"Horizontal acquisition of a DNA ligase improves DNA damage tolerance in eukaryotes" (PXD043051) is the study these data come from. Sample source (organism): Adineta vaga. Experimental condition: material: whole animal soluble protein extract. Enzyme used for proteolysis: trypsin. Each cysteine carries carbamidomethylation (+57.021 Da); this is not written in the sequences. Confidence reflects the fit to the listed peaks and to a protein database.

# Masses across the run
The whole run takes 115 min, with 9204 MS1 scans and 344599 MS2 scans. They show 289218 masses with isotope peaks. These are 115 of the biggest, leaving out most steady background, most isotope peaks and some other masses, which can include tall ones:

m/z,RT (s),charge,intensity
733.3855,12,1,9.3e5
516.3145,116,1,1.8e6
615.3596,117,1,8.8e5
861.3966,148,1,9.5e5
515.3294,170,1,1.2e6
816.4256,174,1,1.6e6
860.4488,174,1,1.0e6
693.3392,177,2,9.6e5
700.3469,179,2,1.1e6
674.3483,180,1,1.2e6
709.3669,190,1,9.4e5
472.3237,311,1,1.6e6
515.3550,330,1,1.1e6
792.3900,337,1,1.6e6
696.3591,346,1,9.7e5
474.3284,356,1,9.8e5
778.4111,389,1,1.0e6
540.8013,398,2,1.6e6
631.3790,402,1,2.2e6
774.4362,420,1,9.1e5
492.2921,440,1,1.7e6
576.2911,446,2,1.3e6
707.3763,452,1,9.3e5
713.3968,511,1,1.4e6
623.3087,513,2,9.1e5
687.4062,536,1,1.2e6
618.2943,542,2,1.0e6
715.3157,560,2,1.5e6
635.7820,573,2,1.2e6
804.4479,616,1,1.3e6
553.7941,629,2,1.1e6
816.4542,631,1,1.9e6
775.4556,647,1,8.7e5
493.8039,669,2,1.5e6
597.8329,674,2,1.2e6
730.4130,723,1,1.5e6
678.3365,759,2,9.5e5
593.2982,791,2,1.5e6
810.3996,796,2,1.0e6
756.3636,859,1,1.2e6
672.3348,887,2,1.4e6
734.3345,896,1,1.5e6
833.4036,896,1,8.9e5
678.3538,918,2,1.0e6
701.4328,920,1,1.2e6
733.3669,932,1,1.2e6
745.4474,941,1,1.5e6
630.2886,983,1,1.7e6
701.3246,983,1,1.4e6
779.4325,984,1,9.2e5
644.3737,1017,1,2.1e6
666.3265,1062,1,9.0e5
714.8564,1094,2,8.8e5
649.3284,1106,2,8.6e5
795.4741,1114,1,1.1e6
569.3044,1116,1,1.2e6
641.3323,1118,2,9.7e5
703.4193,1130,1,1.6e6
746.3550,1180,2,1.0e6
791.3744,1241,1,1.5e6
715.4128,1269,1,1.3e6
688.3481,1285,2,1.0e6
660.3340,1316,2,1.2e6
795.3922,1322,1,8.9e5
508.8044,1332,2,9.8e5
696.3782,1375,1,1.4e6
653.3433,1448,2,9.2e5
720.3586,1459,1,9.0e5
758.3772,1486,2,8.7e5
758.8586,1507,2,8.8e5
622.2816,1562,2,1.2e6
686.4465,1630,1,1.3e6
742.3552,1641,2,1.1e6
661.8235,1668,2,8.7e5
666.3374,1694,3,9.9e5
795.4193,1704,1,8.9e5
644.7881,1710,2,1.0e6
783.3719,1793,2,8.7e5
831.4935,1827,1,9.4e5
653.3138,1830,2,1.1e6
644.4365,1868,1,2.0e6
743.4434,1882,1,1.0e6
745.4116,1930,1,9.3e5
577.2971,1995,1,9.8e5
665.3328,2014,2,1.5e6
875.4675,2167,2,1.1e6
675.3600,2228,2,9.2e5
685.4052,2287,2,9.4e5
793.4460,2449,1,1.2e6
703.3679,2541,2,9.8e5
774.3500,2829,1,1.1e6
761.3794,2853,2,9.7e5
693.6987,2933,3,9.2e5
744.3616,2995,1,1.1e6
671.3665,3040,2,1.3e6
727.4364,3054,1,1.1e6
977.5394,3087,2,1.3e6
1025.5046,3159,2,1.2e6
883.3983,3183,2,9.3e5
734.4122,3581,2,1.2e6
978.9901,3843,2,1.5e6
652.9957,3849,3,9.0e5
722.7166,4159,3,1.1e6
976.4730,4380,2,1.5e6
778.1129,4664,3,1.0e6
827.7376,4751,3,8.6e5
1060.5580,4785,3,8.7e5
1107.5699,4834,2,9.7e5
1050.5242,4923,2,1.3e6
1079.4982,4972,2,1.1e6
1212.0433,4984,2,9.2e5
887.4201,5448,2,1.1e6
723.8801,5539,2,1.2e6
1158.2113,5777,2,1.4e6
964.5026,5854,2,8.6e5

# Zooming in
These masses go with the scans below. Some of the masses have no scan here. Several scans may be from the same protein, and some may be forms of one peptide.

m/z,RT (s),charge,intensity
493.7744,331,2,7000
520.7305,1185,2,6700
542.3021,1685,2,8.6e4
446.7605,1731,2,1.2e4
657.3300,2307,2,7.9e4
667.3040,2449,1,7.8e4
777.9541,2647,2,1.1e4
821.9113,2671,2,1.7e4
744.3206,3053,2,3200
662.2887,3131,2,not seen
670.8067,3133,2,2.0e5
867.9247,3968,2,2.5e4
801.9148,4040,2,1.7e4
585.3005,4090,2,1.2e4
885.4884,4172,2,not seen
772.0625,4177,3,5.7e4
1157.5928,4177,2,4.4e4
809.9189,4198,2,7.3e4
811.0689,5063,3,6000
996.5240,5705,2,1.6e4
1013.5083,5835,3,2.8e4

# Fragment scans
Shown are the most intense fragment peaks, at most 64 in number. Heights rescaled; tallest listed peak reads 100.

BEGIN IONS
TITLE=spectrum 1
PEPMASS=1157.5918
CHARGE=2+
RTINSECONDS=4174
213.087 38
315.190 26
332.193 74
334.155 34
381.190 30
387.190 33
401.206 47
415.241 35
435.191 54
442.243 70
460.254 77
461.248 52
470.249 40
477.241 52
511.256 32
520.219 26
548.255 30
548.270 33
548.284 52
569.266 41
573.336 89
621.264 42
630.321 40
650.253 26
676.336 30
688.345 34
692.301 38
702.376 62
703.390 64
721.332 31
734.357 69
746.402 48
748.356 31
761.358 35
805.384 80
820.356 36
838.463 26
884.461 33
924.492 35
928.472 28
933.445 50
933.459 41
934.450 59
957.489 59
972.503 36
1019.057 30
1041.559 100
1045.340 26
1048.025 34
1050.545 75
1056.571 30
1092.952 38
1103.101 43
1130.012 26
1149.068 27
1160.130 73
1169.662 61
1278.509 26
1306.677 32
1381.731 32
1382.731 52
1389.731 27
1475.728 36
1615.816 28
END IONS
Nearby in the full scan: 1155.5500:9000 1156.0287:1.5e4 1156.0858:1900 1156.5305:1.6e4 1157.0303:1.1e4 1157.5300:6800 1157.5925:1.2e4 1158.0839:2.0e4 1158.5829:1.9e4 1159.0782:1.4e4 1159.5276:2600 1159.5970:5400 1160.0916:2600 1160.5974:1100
Peptide candidates:
1. ALTDFWAQPDKPEIEIQQGK (99%)
Matched peaks: 332.193 y3+, 401.206 b4+, 442.243 y4-H2O+, 460.254 y4+, 520.219 int(DFWA), 548.270 b5+, 573.336 y5+, 702.376 y6+, 734.357 b6+, 746.402 y13-H2O++, 805.384 b7+, 933.445 b8+, 934.450 b8+ 13C, 957.489 y16++, 1041.559 y9+, 1149.068 p-NH3++, 1169.662 y10+, 1381.731 y12+, 1382.731 y12+ 13C

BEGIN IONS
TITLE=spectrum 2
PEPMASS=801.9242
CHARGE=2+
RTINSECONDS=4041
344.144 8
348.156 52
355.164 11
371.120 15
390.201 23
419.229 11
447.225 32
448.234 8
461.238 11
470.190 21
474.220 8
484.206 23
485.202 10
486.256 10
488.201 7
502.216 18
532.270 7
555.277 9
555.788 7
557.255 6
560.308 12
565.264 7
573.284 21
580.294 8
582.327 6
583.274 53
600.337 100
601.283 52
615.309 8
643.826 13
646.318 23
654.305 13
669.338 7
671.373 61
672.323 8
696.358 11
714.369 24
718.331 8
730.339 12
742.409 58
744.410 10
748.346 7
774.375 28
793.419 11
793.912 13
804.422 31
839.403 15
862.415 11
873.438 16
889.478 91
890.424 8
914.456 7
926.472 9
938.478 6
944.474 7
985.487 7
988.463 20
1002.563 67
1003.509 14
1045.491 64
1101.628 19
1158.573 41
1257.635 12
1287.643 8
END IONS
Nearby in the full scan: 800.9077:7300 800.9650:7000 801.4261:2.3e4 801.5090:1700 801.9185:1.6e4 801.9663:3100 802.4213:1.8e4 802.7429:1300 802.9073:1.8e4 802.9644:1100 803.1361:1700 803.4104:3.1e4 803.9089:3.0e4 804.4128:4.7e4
Peptide candidates:
1. LDDGTVIFAAPLDQK (70%)
2. LDDGTIVFAAPLDQK (5%)
Matched peaks under the best match: 344.144 b3+, 390.201 y3+, 474.220 a5+, 484.206 b5-H2O+, 486.256 y4-NH3+, 502.216 b5+, 573.284 a6+, 582.327 y5-H2O+, 583.274 b6-H2O+, 600.337 y5+, 601.283 b6+, 671.373 y6+, 696.358 b7-H2O+, 714.369 b7+, 742.409 y7+, 793.419 p-NH3++, 889.478 y8+, 914.456 b9-H2O+, 1002.563 y9+, 1003.509 b10+, 1101.628 y10+
Looks chimeric with: AFEVIGDVQNEIDR (2+), giving 348.156 b3+, 447.225 b4+, 532.270 y4+, 560.308 b5+, 646.318 y5+, 774.375 y6+, 873.438 y7+, 1045.491 y9+, 1158.573 y10+

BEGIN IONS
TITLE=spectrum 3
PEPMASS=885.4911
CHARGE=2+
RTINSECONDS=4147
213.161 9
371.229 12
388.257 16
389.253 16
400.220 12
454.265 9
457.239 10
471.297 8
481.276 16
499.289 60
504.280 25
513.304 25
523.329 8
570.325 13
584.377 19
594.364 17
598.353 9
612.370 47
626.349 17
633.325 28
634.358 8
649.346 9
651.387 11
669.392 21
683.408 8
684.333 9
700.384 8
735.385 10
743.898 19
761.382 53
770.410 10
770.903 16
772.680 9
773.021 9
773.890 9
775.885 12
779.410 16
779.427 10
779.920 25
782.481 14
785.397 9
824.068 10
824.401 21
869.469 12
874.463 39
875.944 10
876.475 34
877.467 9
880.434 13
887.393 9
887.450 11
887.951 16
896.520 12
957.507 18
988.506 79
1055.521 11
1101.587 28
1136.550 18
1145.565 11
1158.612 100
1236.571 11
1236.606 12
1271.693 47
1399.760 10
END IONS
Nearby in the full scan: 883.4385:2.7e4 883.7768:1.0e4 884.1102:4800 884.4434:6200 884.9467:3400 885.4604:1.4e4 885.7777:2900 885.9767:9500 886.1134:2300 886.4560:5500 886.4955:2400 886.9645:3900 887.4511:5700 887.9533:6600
Peptide candidates:
1. LVASQLGLNLQEDTLR (99%)
Matched peaks: 213.161 b2+, 371.229 b4+, 389.253 y3+, 400.220 int(ASQL), 481.276 b5-H2O+, 499.289 b5+, 504.280 y4+, 584.377 a6+, 594.364 b6-H2O+, 612.370 b6+, 633.325 y5+, 651.387 b7-H2O+, 669.392 b7+, 700.384 y12++, 735.385 y13-NH3++, 743.898 y13++, 761.382 y6+, 770.410 y14-H2O++, 770.903 y14-NH3++, 779.410 y14++, 782.481 b8+, 874.463 y7+, 876.475 p-H2O++, 896.520 b9+, 988.506 y8+, 1101.587 y9+, 1158.612 y10+, 1271.693 y11+, 1399.760 y12+

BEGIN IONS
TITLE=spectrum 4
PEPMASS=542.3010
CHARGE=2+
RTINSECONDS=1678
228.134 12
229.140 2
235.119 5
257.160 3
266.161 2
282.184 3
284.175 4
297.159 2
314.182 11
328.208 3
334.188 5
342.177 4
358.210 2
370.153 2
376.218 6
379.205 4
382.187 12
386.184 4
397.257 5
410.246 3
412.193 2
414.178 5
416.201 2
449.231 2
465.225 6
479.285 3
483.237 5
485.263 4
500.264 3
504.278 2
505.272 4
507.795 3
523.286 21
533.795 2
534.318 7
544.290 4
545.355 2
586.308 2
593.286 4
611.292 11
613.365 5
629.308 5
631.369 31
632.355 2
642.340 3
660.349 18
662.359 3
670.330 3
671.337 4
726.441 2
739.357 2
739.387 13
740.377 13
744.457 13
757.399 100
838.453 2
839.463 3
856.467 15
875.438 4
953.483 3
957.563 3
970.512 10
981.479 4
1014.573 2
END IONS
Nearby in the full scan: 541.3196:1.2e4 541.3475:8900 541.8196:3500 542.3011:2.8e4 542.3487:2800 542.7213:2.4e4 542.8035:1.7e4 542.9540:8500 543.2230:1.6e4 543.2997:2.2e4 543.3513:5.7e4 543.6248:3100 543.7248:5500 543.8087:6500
Peptide candidates:
1. INVPHFTQK (50%)
2. LNVPHFTQK (50%)
Matched peaks under the best match: 228.134 b2+, 235.119 int(PH), 257.160 y2-H2O+, 334.188 int(VPH), 358.210 y3-H2O+, 376.218 y3+, 379.205 y6++, 382.187 int(PHF), 386.184 int(HFT), 483.237 int(PHFT), 505.272 y4-H2O+, 523.286 y4+, 544.290 b5-NH3+, 611.292 int(PHFTQ), 642.340 y5-H2O+, 660.349 y5+, 739.387 y6-H2O+, 740.377 y6-NH3+, 757.399 y6+, 838.453 y7-H2O+, 856.467 y7+, 953.483 y8-NH3+, 970.512 y8+

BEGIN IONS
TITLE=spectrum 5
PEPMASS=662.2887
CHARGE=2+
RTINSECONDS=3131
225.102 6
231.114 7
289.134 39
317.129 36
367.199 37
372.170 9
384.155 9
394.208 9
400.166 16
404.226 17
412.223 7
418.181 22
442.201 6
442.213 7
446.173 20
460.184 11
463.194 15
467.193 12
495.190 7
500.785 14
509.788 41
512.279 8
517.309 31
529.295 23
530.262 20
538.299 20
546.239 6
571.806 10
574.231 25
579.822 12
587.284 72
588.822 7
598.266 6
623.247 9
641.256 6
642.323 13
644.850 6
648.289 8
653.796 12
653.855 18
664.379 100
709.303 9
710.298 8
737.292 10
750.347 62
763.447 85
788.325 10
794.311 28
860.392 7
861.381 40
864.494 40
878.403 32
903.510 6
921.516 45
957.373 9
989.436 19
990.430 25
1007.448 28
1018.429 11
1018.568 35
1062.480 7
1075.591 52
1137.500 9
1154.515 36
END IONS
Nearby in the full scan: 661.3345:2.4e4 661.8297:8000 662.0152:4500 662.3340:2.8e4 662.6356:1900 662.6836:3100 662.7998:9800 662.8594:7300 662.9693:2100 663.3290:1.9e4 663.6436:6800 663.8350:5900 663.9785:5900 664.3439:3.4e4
Peptide candidates: no peptide assigned

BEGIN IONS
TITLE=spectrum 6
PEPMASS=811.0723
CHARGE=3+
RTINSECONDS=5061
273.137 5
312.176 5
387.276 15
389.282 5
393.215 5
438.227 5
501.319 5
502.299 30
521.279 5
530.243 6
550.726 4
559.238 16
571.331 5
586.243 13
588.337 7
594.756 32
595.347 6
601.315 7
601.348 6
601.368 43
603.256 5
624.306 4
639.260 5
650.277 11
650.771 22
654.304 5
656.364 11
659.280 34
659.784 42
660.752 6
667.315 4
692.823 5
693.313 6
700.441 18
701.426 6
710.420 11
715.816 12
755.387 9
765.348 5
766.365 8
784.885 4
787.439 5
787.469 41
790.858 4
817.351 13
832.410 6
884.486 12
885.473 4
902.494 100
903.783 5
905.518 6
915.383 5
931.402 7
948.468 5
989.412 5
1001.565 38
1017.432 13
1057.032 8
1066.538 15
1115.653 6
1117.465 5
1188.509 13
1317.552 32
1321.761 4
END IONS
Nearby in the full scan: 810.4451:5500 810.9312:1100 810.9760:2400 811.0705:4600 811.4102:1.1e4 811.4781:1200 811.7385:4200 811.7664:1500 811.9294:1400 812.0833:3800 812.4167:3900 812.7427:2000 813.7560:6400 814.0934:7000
Peptide candidates: not identified

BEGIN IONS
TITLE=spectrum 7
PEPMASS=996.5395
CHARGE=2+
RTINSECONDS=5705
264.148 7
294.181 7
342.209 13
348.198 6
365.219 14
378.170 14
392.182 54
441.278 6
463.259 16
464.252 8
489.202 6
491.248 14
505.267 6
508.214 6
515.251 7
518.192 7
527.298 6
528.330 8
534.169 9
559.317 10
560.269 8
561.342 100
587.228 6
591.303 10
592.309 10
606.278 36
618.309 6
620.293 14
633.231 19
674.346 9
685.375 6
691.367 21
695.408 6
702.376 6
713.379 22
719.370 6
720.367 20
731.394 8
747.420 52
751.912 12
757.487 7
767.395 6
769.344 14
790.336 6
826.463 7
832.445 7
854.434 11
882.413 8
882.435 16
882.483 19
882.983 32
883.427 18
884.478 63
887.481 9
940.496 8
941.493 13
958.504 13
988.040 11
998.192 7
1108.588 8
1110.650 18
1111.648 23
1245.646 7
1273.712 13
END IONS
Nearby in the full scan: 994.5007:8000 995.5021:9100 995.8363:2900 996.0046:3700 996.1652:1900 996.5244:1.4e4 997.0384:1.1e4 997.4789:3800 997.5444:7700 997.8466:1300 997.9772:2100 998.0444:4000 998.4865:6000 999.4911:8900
Peptide candidates:
1. LDYVDLYLIHWPVAFK (99%)
Matched peaks: 294.181 y2+, 365.219 y3+, 378.170 int(DYV), 392.182 b3+, 463.259 a4+, 491.248 b4+, 505.267 int(DLYL), 527.298 int(YLIH), 561.342 y5+, 606.278 b5+, 691.367 a6+, 719.370 b6+, 747.420 y6+, 854.434 a7+, 882.435 b7+, 882.483 y14++, 882.983 y14++ 13C, 884.478 y7+, 1108.588 b9+, 1110.650 y9+, 1111.648 y9+ 13C, 1245.646 b10+, 1273.712 y10+

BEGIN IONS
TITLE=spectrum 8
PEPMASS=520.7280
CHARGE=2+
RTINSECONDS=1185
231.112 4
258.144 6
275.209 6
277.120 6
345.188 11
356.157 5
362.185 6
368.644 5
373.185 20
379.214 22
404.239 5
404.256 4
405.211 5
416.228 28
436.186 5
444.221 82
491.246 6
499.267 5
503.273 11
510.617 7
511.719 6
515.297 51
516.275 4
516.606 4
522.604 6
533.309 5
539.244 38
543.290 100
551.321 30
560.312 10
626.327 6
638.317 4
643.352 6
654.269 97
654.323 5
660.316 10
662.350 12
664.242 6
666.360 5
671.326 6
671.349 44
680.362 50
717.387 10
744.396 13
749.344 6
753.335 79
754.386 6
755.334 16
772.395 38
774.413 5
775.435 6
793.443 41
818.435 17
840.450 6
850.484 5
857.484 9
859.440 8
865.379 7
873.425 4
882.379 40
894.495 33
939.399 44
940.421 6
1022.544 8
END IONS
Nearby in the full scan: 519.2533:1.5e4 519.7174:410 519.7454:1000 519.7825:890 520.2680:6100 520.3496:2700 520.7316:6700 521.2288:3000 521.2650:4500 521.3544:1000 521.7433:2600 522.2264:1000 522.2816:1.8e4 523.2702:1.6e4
Peptide candidates:
1. TGEVDCGFR (99%)
Matched peaks: 362.185 y3-NH3+, 379.214 y3+, 511.719 p-H2O++, 539.244 y4+, 654.269 y5+, 753.335 y6+, 882.379 y7+, 939.399 y8+

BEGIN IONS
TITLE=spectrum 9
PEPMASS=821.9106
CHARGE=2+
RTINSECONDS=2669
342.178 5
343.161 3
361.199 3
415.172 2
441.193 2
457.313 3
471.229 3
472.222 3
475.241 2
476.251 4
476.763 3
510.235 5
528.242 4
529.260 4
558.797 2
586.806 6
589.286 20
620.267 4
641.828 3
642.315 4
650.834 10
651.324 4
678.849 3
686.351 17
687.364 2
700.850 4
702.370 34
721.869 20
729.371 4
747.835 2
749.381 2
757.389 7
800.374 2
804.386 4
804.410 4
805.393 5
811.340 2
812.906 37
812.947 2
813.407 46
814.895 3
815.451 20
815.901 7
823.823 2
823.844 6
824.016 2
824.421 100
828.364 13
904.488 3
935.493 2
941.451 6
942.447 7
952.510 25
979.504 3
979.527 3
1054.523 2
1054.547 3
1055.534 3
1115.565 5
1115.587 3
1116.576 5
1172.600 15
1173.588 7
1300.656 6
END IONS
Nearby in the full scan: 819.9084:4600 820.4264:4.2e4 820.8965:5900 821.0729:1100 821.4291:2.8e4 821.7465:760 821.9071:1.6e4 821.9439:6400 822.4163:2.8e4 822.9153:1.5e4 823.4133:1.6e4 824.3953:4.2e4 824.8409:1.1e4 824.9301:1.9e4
Peptide candidates:
1. EAAAQGYHLLNNWR (99%)
Matched peaks: 342.178 int(LNN), 343.161 b4+, 361.199 y2+, 415.172 int(NNW), 471.229 b9++, 475.241 y3+, 476.763 y7++, 510.235 b6-H2O+, 528.242 b6+, 586.806 y9++, 589.286 y4+, 642.315 y10-NH3++, 650.834 y10++, 686.351 y11++, 702.370 y5+, 721.869 y12++, 757.389 y13++, 800.374 a8+, 811.340 b8-NH3+, 812.906 p-H2O++, 813.407 p-H2O++ 13C, 815.451 y6+, 828.364 b8+, 935.493 y7-NH3+, 941.451 b9+, 942.447 b9+ 13C, 952.510 y7+, 1172.600 y9+, 1300.656 y10+

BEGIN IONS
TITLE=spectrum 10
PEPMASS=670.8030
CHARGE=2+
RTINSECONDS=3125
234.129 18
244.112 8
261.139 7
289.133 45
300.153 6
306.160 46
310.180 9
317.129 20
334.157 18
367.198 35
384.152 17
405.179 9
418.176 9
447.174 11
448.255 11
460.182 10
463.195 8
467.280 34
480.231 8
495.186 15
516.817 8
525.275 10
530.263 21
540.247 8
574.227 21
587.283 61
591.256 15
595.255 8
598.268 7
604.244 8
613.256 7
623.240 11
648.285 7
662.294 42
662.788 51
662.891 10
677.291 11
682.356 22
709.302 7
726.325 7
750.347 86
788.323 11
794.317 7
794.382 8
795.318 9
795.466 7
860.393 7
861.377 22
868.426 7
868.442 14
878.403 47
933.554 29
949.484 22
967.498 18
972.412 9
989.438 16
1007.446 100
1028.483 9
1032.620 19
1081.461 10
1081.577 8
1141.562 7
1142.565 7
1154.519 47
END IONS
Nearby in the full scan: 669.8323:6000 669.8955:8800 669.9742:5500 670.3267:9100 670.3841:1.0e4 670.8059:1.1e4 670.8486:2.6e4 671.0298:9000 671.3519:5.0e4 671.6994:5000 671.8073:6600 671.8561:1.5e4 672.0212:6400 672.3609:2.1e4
Peptide candidates:
1. WFEQYGYYGK (99%)
Matched peaks: 306.160 a2+, 334.157 b2+, 367.198 y3+, 405.179 int(FEQ), 463.195 b3+, 530.263 y4+, 574.227 b4-NH3+, 587.283 y5+, 591.256 b4+, 662.294 p-NH3++, 750.347 y6+, 794.317 b6-NH3+, 861.377 y7-NH3+, 878.403 y7+, 989.438 y8-H2O+, 1007.446 y8+, 1154.519 y9+

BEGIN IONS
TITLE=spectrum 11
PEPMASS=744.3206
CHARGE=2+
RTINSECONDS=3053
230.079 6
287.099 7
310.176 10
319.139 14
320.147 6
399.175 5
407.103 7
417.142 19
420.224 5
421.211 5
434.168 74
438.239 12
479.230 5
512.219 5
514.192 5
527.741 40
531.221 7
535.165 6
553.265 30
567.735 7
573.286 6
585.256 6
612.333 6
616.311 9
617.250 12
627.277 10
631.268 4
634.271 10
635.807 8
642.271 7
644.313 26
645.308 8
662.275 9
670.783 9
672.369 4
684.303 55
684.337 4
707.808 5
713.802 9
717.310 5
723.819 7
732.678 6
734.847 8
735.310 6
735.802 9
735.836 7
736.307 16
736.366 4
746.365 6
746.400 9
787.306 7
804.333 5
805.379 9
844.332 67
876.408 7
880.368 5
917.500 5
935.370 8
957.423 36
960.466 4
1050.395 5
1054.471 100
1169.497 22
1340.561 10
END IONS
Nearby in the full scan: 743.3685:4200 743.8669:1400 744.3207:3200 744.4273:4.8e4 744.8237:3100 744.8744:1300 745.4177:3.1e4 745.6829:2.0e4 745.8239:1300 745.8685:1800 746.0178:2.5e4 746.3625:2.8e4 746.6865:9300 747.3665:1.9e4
Peptide candidates:
1. FGNDPLCMDQYK (75%)
Matched peaks: 230.079 int(ND), 287.099 int(GND), 310.176 y2+, 319.139 b3+, 407.103 int(CMD), 417.142 b4-NH3+, 420.224 y3-H2O+, 421.211 y3-NH3+, 434.168 b4+, 438.239 y3+, 514.192 b5-NH3+, 527.741 y8++, 531.221 b5+, 535.165 int(CMDQ), 553.265 y4+, 585.256 y9++, 616.311 a6+, 627.277 b6-NH3+, 642.271 y10++, 644.313 b6+, 662.275 y11-NH3++, 670.783 y11++, 684.303 y5+, 735.310 p-H2O++, 735.802 p-NH3++, 736.307 p-NH3++ 13C, 787.306 b7-NH3+, 804.333 b7+, 844.332 y6+, 935.370 b8+, 957.423 y7+, 1050.395 b9+, 1054.471 y8+, 1169.497 y9+, 1340.561 y11+

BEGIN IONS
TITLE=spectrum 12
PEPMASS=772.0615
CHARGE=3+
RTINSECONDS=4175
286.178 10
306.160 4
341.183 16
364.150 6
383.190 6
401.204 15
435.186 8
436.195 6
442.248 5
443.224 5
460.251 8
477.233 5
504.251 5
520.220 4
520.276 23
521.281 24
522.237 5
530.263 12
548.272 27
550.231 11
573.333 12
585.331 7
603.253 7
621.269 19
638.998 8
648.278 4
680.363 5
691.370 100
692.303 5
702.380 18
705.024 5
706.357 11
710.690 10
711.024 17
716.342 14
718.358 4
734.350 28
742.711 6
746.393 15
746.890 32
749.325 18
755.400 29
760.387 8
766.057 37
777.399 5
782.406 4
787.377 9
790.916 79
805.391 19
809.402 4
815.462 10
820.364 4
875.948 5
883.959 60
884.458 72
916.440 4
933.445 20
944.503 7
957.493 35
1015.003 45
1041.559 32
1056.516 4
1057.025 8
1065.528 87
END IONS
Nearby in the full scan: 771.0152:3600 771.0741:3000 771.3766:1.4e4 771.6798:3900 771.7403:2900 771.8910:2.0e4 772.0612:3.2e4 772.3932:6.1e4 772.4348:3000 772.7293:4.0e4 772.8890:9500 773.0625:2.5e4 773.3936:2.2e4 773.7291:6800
The same neutral mass as scan 1, at another charge and at about the same time. The peaks in common include scan 1's b6+, b7+, b8+, y4+, y5+, y6+, y9+ and y16++.
Peptide candidates:
1. ALTDFWAQPDKPEIEIQQGK (99%)
Matched peaks: 286.178 b3+, 341.183 int(PDK), 364.150 int(TDF), 383.190 b4-H2O+, 401.204 b4+, 443.224 y4-NH3+, 460.251 y4+, 477.233 int(LTDF), 520.220 int(DFWA), 520.276 a5+, 521.281 y9++, 530.263 b5-H2O+, 548.272 b5+, 550.231 int(TDFW), 573.333 y5+, 585.331 y10++, 680.363 int(PDKPEI), 691.370 y12++, 702.380 y6+, 706.357 a6+, 710.690 y18+++, 711.024 y18+++ 13C, 716.342 b6-H2O+, 734.350 b6+, 746.393 y13-H2O++, 746.890 y13-NH3++, 755.400 y13++, 766.057 p-H2O+++, 782.406 y14-NH3++, 787.377 b7-H2O+, 790.916 y14++, 805.391 b7+, 815.462 y7+, 883.959 y15++, 884.458 y15++ 13C, 933.445 b8+, 944.503 y8+, 957.493 y16++, 1015.003 y17++, 1041.559 y9+, 1056.516 y18-H2O++, 1057.025 y18-NH3++, 1065.528 y18++

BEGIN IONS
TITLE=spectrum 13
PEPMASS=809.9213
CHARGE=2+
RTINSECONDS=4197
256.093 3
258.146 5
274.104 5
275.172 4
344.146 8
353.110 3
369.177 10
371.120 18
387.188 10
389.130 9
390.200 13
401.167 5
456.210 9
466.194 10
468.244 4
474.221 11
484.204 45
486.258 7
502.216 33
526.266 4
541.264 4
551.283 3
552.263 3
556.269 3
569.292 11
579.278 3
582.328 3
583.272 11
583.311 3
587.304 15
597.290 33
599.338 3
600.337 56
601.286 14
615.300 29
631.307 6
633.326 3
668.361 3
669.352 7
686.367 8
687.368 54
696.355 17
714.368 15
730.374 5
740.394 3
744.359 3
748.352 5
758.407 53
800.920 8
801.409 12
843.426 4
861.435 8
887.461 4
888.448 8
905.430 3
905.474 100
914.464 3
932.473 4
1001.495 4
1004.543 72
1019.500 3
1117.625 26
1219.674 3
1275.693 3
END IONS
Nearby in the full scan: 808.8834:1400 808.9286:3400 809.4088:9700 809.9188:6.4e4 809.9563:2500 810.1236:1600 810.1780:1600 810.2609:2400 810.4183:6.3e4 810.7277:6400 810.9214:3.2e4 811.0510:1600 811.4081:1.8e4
Peptide candidates: unidentified

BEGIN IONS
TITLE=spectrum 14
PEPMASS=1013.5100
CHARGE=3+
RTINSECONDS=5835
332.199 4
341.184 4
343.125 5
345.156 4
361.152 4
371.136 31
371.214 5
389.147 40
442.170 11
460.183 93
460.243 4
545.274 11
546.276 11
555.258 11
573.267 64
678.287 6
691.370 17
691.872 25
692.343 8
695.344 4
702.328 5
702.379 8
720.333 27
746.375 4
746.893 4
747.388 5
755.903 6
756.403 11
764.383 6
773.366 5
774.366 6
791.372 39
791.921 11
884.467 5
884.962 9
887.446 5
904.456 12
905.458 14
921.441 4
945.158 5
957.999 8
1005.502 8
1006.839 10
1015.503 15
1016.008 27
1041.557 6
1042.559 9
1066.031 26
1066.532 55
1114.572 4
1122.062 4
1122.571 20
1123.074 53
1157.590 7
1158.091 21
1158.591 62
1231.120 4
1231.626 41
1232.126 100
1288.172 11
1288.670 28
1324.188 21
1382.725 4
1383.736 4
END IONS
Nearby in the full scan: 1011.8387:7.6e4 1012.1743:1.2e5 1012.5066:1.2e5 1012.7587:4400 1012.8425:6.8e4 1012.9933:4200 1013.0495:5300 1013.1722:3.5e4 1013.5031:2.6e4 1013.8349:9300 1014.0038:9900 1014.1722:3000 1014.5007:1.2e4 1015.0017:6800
Peptide candidates:
1. DSWAVYALTDFWAQPDKPEIEIQQGK at M+3 (45%)
2. DSWAVYALTDFWAQ[+0.9840]PDKPEIEIQQGK at M+2 (45%)
Matched peaks under the best match: 332.199 y3+, 341.184 int(PDK), 345.156 int(SWA), 361.152 a3+, 371.136 b3-H2O+, 389.147 b3+, 442.170 b4-H2O+, 460.183 b4+, 691.370 y12++, 691.872 y12++ 13C, 702.379 y6+, 746.893 y13-NH3++, 747.388 y13-NH3++ 13C, 1041.557 y9+, 1042.559 y9+ 13C, 1122.062 y19++, 1122.571 y19++ 13C, 1123.074 y19++ 13C2, 1157.590 y20++, 1158.091 y20++ 13C, 1158.591 y20++ 13C2, 1288.670 y22++, 1324.188 y23++

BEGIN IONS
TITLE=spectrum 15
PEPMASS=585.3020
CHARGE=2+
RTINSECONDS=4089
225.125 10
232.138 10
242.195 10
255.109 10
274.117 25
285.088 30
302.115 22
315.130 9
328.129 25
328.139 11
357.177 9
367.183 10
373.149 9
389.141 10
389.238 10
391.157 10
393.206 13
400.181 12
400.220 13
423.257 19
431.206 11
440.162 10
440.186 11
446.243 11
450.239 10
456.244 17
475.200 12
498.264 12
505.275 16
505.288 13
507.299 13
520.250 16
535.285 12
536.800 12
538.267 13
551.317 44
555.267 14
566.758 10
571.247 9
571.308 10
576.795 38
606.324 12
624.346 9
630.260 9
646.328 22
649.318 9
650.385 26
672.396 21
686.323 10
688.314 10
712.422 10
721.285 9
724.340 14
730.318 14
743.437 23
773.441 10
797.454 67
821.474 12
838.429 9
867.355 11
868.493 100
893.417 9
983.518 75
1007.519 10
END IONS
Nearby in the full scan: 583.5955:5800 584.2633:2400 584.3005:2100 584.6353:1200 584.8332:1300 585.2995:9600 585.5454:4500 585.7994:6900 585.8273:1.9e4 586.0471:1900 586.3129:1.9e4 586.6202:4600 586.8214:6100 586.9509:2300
Peptide candidates:
1. WDAFVQYLK (99%)
Matched peaks: 274.117 a2+, 302.115 b2+, 373.149 b3+, 423.257 y3+, 538.267 int(FVQY), 551.317 y4+, 576.795 p-NH3++, 650.385 y5+, 730.318 b6-NH3+, 797.454 y6+, 868.493 y7+, 983.518 y8+

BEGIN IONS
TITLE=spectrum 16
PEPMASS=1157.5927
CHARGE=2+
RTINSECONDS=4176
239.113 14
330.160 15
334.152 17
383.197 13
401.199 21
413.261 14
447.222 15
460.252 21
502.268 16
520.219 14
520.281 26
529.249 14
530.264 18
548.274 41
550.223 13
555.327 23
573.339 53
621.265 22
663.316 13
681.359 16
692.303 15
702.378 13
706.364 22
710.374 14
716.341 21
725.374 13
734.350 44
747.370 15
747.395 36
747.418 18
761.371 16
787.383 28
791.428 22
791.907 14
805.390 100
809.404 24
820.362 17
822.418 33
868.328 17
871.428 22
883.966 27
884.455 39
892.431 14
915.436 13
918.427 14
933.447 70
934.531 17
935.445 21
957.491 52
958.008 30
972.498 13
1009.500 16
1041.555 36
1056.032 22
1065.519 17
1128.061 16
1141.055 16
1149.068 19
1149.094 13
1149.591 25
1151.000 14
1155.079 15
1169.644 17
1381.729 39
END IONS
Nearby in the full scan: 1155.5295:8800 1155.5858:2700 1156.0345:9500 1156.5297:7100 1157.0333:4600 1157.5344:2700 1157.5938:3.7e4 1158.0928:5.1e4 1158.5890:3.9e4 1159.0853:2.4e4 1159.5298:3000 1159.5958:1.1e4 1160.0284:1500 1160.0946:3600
Same precursor as scan 1 and at about the same time. Recurring here: scan 1's b8+, y4+, y5+, y6+, y9+, y10+, y12+ and y16++.
Peptide candidates:
1. ALTDFWAQPDKPEIEIQQGK (99%)
Matched peaks: 383.197 b4-H2O+, 401.199 b4+, 460.252 y4+, 520.219 int(DFWA), 520.281 a5+, 530.264 b5-H2O+, 548.274 b5+, 573.339 y5+, 702.378 y6+, 710.374 int(PEIEIQ), 716.341 b6-H2O+, 734.350 b6+, 787.383 b7-H2O+, 805.390 b7+, 871.428 b15++, 883.966 y15++, 915.436 b8-H2O+, 933.447 b8+, 957.491 y16++, 1041.555 y9+, 1056.032 b18++, 1065.519 y18++, 1149.068 p-NH3++, 1169.644 y10+, 1381.729 y12+

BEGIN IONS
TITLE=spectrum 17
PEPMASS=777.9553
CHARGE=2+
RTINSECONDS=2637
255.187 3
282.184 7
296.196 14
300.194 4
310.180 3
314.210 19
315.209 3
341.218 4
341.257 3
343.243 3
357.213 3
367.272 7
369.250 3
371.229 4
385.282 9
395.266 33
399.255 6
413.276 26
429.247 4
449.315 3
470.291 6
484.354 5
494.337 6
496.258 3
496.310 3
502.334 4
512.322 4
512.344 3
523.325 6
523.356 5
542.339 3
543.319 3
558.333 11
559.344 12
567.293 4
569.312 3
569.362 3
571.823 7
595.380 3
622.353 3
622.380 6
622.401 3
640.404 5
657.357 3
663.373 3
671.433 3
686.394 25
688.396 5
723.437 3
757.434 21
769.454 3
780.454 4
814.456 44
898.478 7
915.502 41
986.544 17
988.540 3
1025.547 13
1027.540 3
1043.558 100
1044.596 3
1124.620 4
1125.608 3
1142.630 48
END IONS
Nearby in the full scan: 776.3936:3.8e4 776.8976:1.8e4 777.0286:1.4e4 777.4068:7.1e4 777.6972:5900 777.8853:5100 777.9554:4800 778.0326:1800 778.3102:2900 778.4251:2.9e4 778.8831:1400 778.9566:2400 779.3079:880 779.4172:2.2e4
Peptide candidates:
1. LVTVVGATGAQGGAVVR (99%)
Matched peaks: 282.184 int(VTV-H2O), 296.196 b3-H2O+, 300.194 int(VTV), 314.210 b3+, 357.213 int(TVVG), 385.282 a4+, 395.266 b4-H2O+, 413.276 b4+, 494.337 b5-H2O+, 512.344 b5+, 558.333 y6+, 569.362 b6+, 571.823 y13++, 622.401 b7-H2O+, 640.404 b7+, 663.373 y15-NH3++, 686.394 y7+, 723.437 b8-H2O+, 757.434 y8+, 780.454 b9-H2O+, 814.456 y9+, 898.478 y10-NH3+, 915.502 y10+, 986.544 y11+, 1025.547 y12-H2O+, 1043.558 y12+, 1124.620 y13-H2O+, 1125.608 y13-NH3+, 1142.630 y13+

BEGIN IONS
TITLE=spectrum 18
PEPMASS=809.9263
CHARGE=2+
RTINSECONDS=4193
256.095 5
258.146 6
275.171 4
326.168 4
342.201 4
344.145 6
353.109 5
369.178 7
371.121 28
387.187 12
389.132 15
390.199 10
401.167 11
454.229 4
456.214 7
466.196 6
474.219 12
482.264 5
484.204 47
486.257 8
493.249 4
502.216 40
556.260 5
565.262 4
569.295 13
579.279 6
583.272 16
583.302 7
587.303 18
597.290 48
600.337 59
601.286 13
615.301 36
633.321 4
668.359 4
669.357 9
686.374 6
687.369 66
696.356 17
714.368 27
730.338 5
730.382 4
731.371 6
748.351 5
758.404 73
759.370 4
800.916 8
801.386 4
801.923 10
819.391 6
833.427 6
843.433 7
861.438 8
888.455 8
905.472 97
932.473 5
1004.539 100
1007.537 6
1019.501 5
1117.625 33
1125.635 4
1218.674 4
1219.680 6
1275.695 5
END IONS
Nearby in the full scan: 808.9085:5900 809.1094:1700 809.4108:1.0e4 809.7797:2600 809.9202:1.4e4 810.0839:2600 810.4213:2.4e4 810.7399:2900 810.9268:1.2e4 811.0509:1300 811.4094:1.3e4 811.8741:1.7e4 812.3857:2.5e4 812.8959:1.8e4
Peptide candidates: not identified

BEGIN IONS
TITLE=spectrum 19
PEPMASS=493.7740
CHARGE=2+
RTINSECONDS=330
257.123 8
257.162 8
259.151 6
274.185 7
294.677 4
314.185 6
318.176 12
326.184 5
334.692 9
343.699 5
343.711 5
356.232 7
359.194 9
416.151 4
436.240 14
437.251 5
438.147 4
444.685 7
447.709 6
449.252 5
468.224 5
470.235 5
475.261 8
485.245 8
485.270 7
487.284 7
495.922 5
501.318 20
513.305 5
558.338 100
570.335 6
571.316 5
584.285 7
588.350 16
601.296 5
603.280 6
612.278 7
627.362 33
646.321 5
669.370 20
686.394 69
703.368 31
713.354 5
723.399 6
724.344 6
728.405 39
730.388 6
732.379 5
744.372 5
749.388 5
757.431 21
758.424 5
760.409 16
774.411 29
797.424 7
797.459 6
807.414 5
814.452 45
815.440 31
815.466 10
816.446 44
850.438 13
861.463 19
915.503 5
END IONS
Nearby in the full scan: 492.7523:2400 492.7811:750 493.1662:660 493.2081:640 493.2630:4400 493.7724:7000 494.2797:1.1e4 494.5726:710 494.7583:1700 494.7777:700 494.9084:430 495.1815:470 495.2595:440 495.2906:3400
Compared with scan 17, the neutral mass is about 568.36 Da lighter. Recurring here: that scan's y6+, y7+, y8+, y9+ and y10+.
Peptide candidates:
1. ATGAQGGAVVR (99%)
Matched peaks: 257.123 int(GAQ), 257.162 y2-NH3+, 274.185 y2+, 343.699 y7++, 356.232 y3-NH3+, 449.252 y10-H2O++, 468.224 b6-H2O+, 501.318 y5+, 558.338 y6+, 669.370 y7-NH3+, 686.394 y7+, 713.354 b9+, 757.431 y8+, 797.424 y9-NH3+, 814.452 y9+, 915.503 y10+

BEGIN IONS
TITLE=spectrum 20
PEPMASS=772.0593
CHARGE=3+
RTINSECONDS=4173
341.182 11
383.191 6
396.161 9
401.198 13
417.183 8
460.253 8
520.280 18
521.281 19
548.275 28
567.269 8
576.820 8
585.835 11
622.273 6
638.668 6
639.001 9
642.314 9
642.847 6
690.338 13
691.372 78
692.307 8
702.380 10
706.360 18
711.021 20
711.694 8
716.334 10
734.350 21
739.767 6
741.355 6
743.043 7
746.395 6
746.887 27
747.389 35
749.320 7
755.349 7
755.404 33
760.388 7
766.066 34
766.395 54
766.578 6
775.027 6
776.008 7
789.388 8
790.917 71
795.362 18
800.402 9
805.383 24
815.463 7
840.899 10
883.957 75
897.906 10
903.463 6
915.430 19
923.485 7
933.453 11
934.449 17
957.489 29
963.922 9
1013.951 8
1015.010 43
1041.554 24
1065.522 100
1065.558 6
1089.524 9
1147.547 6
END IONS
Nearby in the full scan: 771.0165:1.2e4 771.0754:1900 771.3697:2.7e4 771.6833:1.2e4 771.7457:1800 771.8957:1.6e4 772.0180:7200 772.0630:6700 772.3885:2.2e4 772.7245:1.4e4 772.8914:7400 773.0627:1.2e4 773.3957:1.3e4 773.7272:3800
Same precursor as scan 12 and at about the same time. Recurring here: scan 12's y9++, y12++, y13++, y14++, y15++, y16++, y17++ and y18++.
Peptide candidates:
1. ALTDFWAQPDKPEIEIQQGK (99%)
Matched peaks: 341.182 int(PDK), 383.191 b4-H2O+, 401.198 b4+, 460.253 y4+, 520.280 a5+, 521.281 y9++, 548.275 b5+, 576.820 y10-NH3++, 642.847 y11++, 691.372 y12++, 702.380 y6+, 706.360 a6+, 716.334 b6-H2O+, 734.350 b6+, 741.355 b13-H2O++, 746.395 y13-H2O++, 746.887 y13-NH3++, 747.389 y13-NH3++ 13C, 755.404 y13++, 766.066 p-H2O+++, 766.395 p-NH3+++, 790.917 y14++, 805.383 b7+, 815.463 y7+, 883.957 y15++, 915.430 b8-H2O+, 933.453 b8+, 957.489 y16++, 1015.010 y17++, 1041.554 y9+, 1065.522 y18++

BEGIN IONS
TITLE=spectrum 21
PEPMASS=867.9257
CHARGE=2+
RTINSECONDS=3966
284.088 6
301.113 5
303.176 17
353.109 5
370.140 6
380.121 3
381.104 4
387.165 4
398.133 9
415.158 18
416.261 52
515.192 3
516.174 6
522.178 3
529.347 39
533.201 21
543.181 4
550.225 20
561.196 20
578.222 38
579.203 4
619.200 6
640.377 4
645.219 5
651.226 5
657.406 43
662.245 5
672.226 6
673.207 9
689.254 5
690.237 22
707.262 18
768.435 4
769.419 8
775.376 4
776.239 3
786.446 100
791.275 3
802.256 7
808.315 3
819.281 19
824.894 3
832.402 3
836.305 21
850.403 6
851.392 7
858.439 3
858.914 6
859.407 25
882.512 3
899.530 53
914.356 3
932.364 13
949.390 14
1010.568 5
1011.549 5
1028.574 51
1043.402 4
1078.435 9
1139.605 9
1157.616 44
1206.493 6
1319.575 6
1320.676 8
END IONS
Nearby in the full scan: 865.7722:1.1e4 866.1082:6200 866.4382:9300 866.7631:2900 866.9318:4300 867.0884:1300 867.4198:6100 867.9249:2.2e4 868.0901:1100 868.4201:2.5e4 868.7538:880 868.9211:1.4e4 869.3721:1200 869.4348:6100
Peptide candidates:
1. ANDNYEEIEQIIQR (99%)
Matched peaks: 284.088 b3-NH3+, 301.113 b3+, 303.176 y2+, 387.165 a4+, 398.133 b4-NH3+, 415.158 b4+, 416.261 y3+, 529.347 y4+, 550.225 a5+, 561.196 b5-NH3+, 578.222 b5+, 640.377 y5-NH3+, 657.406 y5+, 689.254 b6-H2O+, 690.237 b6-NH3+, 707.262 b6+, 768.435 y6-H2O+, 769.419 y6-NH3+, 775.376 y12++, 786.446 y6+, 808.315 a7+, 819.281 b7-NH3+, 832.402 y13++, 836.305 b7+, 858.914 p-H2O++, 859.407 p-NH3++, 882.512 y7-NH3+, 899.530 y7+, 932.364 b8-NH3+, 949.390 b8+, 1010.568 y8-H2O+, 1011.549 y8-NH3+, 1028.574 y8+, 1078.435 b9+, 1139.605 y9-H2O+, 1157.616 y9+, 1206.493 b10+, 1319.575 b11+, 1320.676 y10+

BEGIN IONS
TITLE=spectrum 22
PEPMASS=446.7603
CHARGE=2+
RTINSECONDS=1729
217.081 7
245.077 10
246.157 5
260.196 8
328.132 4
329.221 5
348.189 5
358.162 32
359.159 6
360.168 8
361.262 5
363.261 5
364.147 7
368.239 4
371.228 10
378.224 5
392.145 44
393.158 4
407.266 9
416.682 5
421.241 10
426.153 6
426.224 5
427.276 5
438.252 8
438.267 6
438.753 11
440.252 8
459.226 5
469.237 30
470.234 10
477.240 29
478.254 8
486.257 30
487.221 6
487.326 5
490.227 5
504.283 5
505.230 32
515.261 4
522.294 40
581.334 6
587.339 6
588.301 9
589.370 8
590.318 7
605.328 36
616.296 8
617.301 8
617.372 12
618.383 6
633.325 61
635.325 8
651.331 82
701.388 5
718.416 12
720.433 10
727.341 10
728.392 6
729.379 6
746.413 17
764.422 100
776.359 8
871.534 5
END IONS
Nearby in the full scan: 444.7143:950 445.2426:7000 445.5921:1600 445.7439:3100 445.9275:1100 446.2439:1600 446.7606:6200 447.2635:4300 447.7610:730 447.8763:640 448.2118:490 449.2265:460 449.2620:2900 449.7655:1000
Peptide candidates:
1. KLEDFIK (90%)
Matched peaks: 217.081 int(ED-CO), 245.077 int(ED), 260.196 y2+, 358.162 int(LED), 371.228 b3+, 392.145 int(EDF), 407.266 y3+, 438.252 p-NH3++, 469.237 b4-NH3+, 486.257 b4+, 504.283 y4-H2O+, 505.230 int(LEDF), 522.294 y4+, 605.328 a5+, 616.296 b5-NH3+, 633.325 b5+, 651.331 y5+, 718.416 a6+, 728.392 b6-H2O+, 729.379 b6-NH3+, 746.413 b6+, 764.422 y6+

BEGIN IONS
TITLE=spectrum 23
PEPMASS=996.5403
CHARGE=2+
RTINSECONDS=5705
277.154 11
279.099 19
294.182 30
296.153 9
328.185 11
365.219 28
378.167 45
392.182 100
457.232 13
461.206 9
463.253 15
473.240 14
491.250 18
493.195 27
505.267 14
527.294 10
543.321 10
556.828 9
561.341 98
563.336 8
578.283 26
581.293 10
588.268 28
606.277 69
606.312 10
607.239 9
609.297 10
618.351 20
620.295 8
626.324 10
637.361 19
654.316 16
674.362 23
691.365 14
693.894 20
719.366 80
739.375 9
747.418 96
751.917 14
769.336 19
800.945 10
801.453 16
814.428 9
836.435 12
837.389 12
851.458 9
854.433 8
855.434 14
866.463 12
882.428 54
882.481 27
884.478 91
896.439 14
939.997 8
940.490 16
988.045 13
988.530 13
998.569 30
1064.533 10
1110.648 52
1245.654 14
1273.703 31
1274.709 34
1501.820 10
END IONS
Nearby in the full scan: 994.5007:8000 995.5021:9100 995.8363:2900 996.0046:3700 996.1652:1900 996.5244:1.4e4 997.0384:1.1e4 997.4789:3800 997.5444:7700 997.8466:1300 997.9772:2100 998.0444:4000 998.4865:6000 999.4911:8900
The same precursor as scan 7 and at about the same time. Recurring here: scan 7's y2+, y3+, y5+, y6+, y7+, y9+, y10+ and y14++.
Peptide candidates:
1. LDYVDLYLIHWPVAFK (99%)
Matched peaks: 277.154 y2-NH3+, 279.099 int(DY), 294.182 y2+, 328.185 int(VDL), 365.219 y3+, 378.167 int(DYV), 392.182 b3+, 463.253 a4+, 473.240 b4-H2O+, 491.250 b4+, 493.195 int(DYVD), 505.267 int(DLYL), 527.294 int(YLIH), 561.341 y5+, 578.283 a5+, 588.268 b5-H2O+, 606.277 b5+, 637.361 y10++, 691.365 a6+, 693.894 y11++, 719.366 b6+, 747.418 y6+, 800.945 y13++, 801.453 y13++ 13C, 814.428 b13++, 854.433 a7+, 882.428 b7+, 882.481 y14++, 884.478 y7+, 939.997 y15++, 940.490 y15++ 13C, 1110.648 y9+, 1245.654 b10+, 1273.703 y10+, 1274.709 y10+ 13C, 1501.820 y12+

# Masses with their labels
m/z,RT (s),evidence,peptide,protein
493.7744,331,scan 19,ATGAQGGAVVR,NmrA-like family domain-containing protein 1 (A0A814K8K9)
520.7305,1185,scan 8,TGEVDCGFR,LEM domain-containing protein (A0A813UUA1)
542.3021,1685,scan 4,INVPHFTQK (I or L uncertain),NmrA-like family domain-containing protein 1 (A0A814K8K9)
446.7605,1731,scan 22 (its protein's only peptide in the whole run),KLEDFIK,Uncharacterized protein (A0A813NBW4) (rests on one peptide)
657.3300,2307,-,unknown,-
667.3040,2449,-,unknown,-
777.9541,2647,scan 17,LVTVVGATGAQGGAVVR,NmrA-like family domain-containing protein 1 (A0A814K8K9)
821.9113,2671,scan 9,EAAAQGYHLLNNWR,LEM domain-containing protein (A0A813UUA1)
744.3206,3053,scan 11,FGNDPLCMDQYK (uncertain),-
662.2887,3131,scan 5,unknown,-
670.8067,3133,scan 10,WFEQYGYYGK,NmrA-like family domain-containing protein 1 (A0A814K8K9)
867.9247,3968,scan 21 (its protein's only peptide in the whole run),ANDNYEEIEQIIQR,Glutathione peroxidase (A0A814MD54) (rests on one peptide)
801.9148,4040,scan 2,LDDGTVIFAAPLDQK (uncertain),-
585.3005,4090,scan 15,WDAFVQYLK,DUF5580 domain-containing protein (A0A815TX13)
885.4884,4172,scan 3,LVASQLGLNLQEDTLR,DUF5580 domain-containing protein (A0A815TX13)
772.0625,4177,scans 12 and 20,ALTDFWAQPDKPEIEIQQGK,NmrA-like family domain-containing protein 1 (A0A814K8K9)
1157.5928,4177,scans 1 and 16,ALTDFWAQPDKPEIEIQQGK,NmrA-like family domain-containing protein 1 (A0A814K8K9)
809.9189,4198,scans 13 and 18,unknown,-
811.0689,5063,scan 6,unknown,-
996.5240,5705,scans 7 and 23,LDYVDLYLIHWPVAFK,NADP-dependent oxidoreductase domain-containing protein (A0A815VM98)
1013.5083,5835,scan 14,DSWAVYALTDFWAQPDKPEIEIQQGK at M+3 (uncertain),NmrA-like family domain-containing protein 1 (A0A814K8K9)

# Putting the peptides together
- Scans 1, 4, 10, 12, 14, 16, 17, 19 and 20: 6 peptides of NmrA-like family domain-containing protein 1 (EDS130_LOCUS29293, A0A814K8K9, Adineta ricciae). These scans cover residues 6-22, 73-98, 128-136 and 272-281 of its 309 residues.
- Scans 3 and 15: 2 peptides of DUF5580 domain-containing protein (XAT740_LOCUS40307, A0A815TX13, Adineta ricciae). These scans cover residues 273-288 and 450-458 of its 592 residues.
- Scans 8 and 9: 2 peptides of LEM domain-containing protein (EDS130_LOCUS6408, A0A813UUA1, Adineta ricciae). These scans cover residues 355-363 and 653-666 of its 696 residues.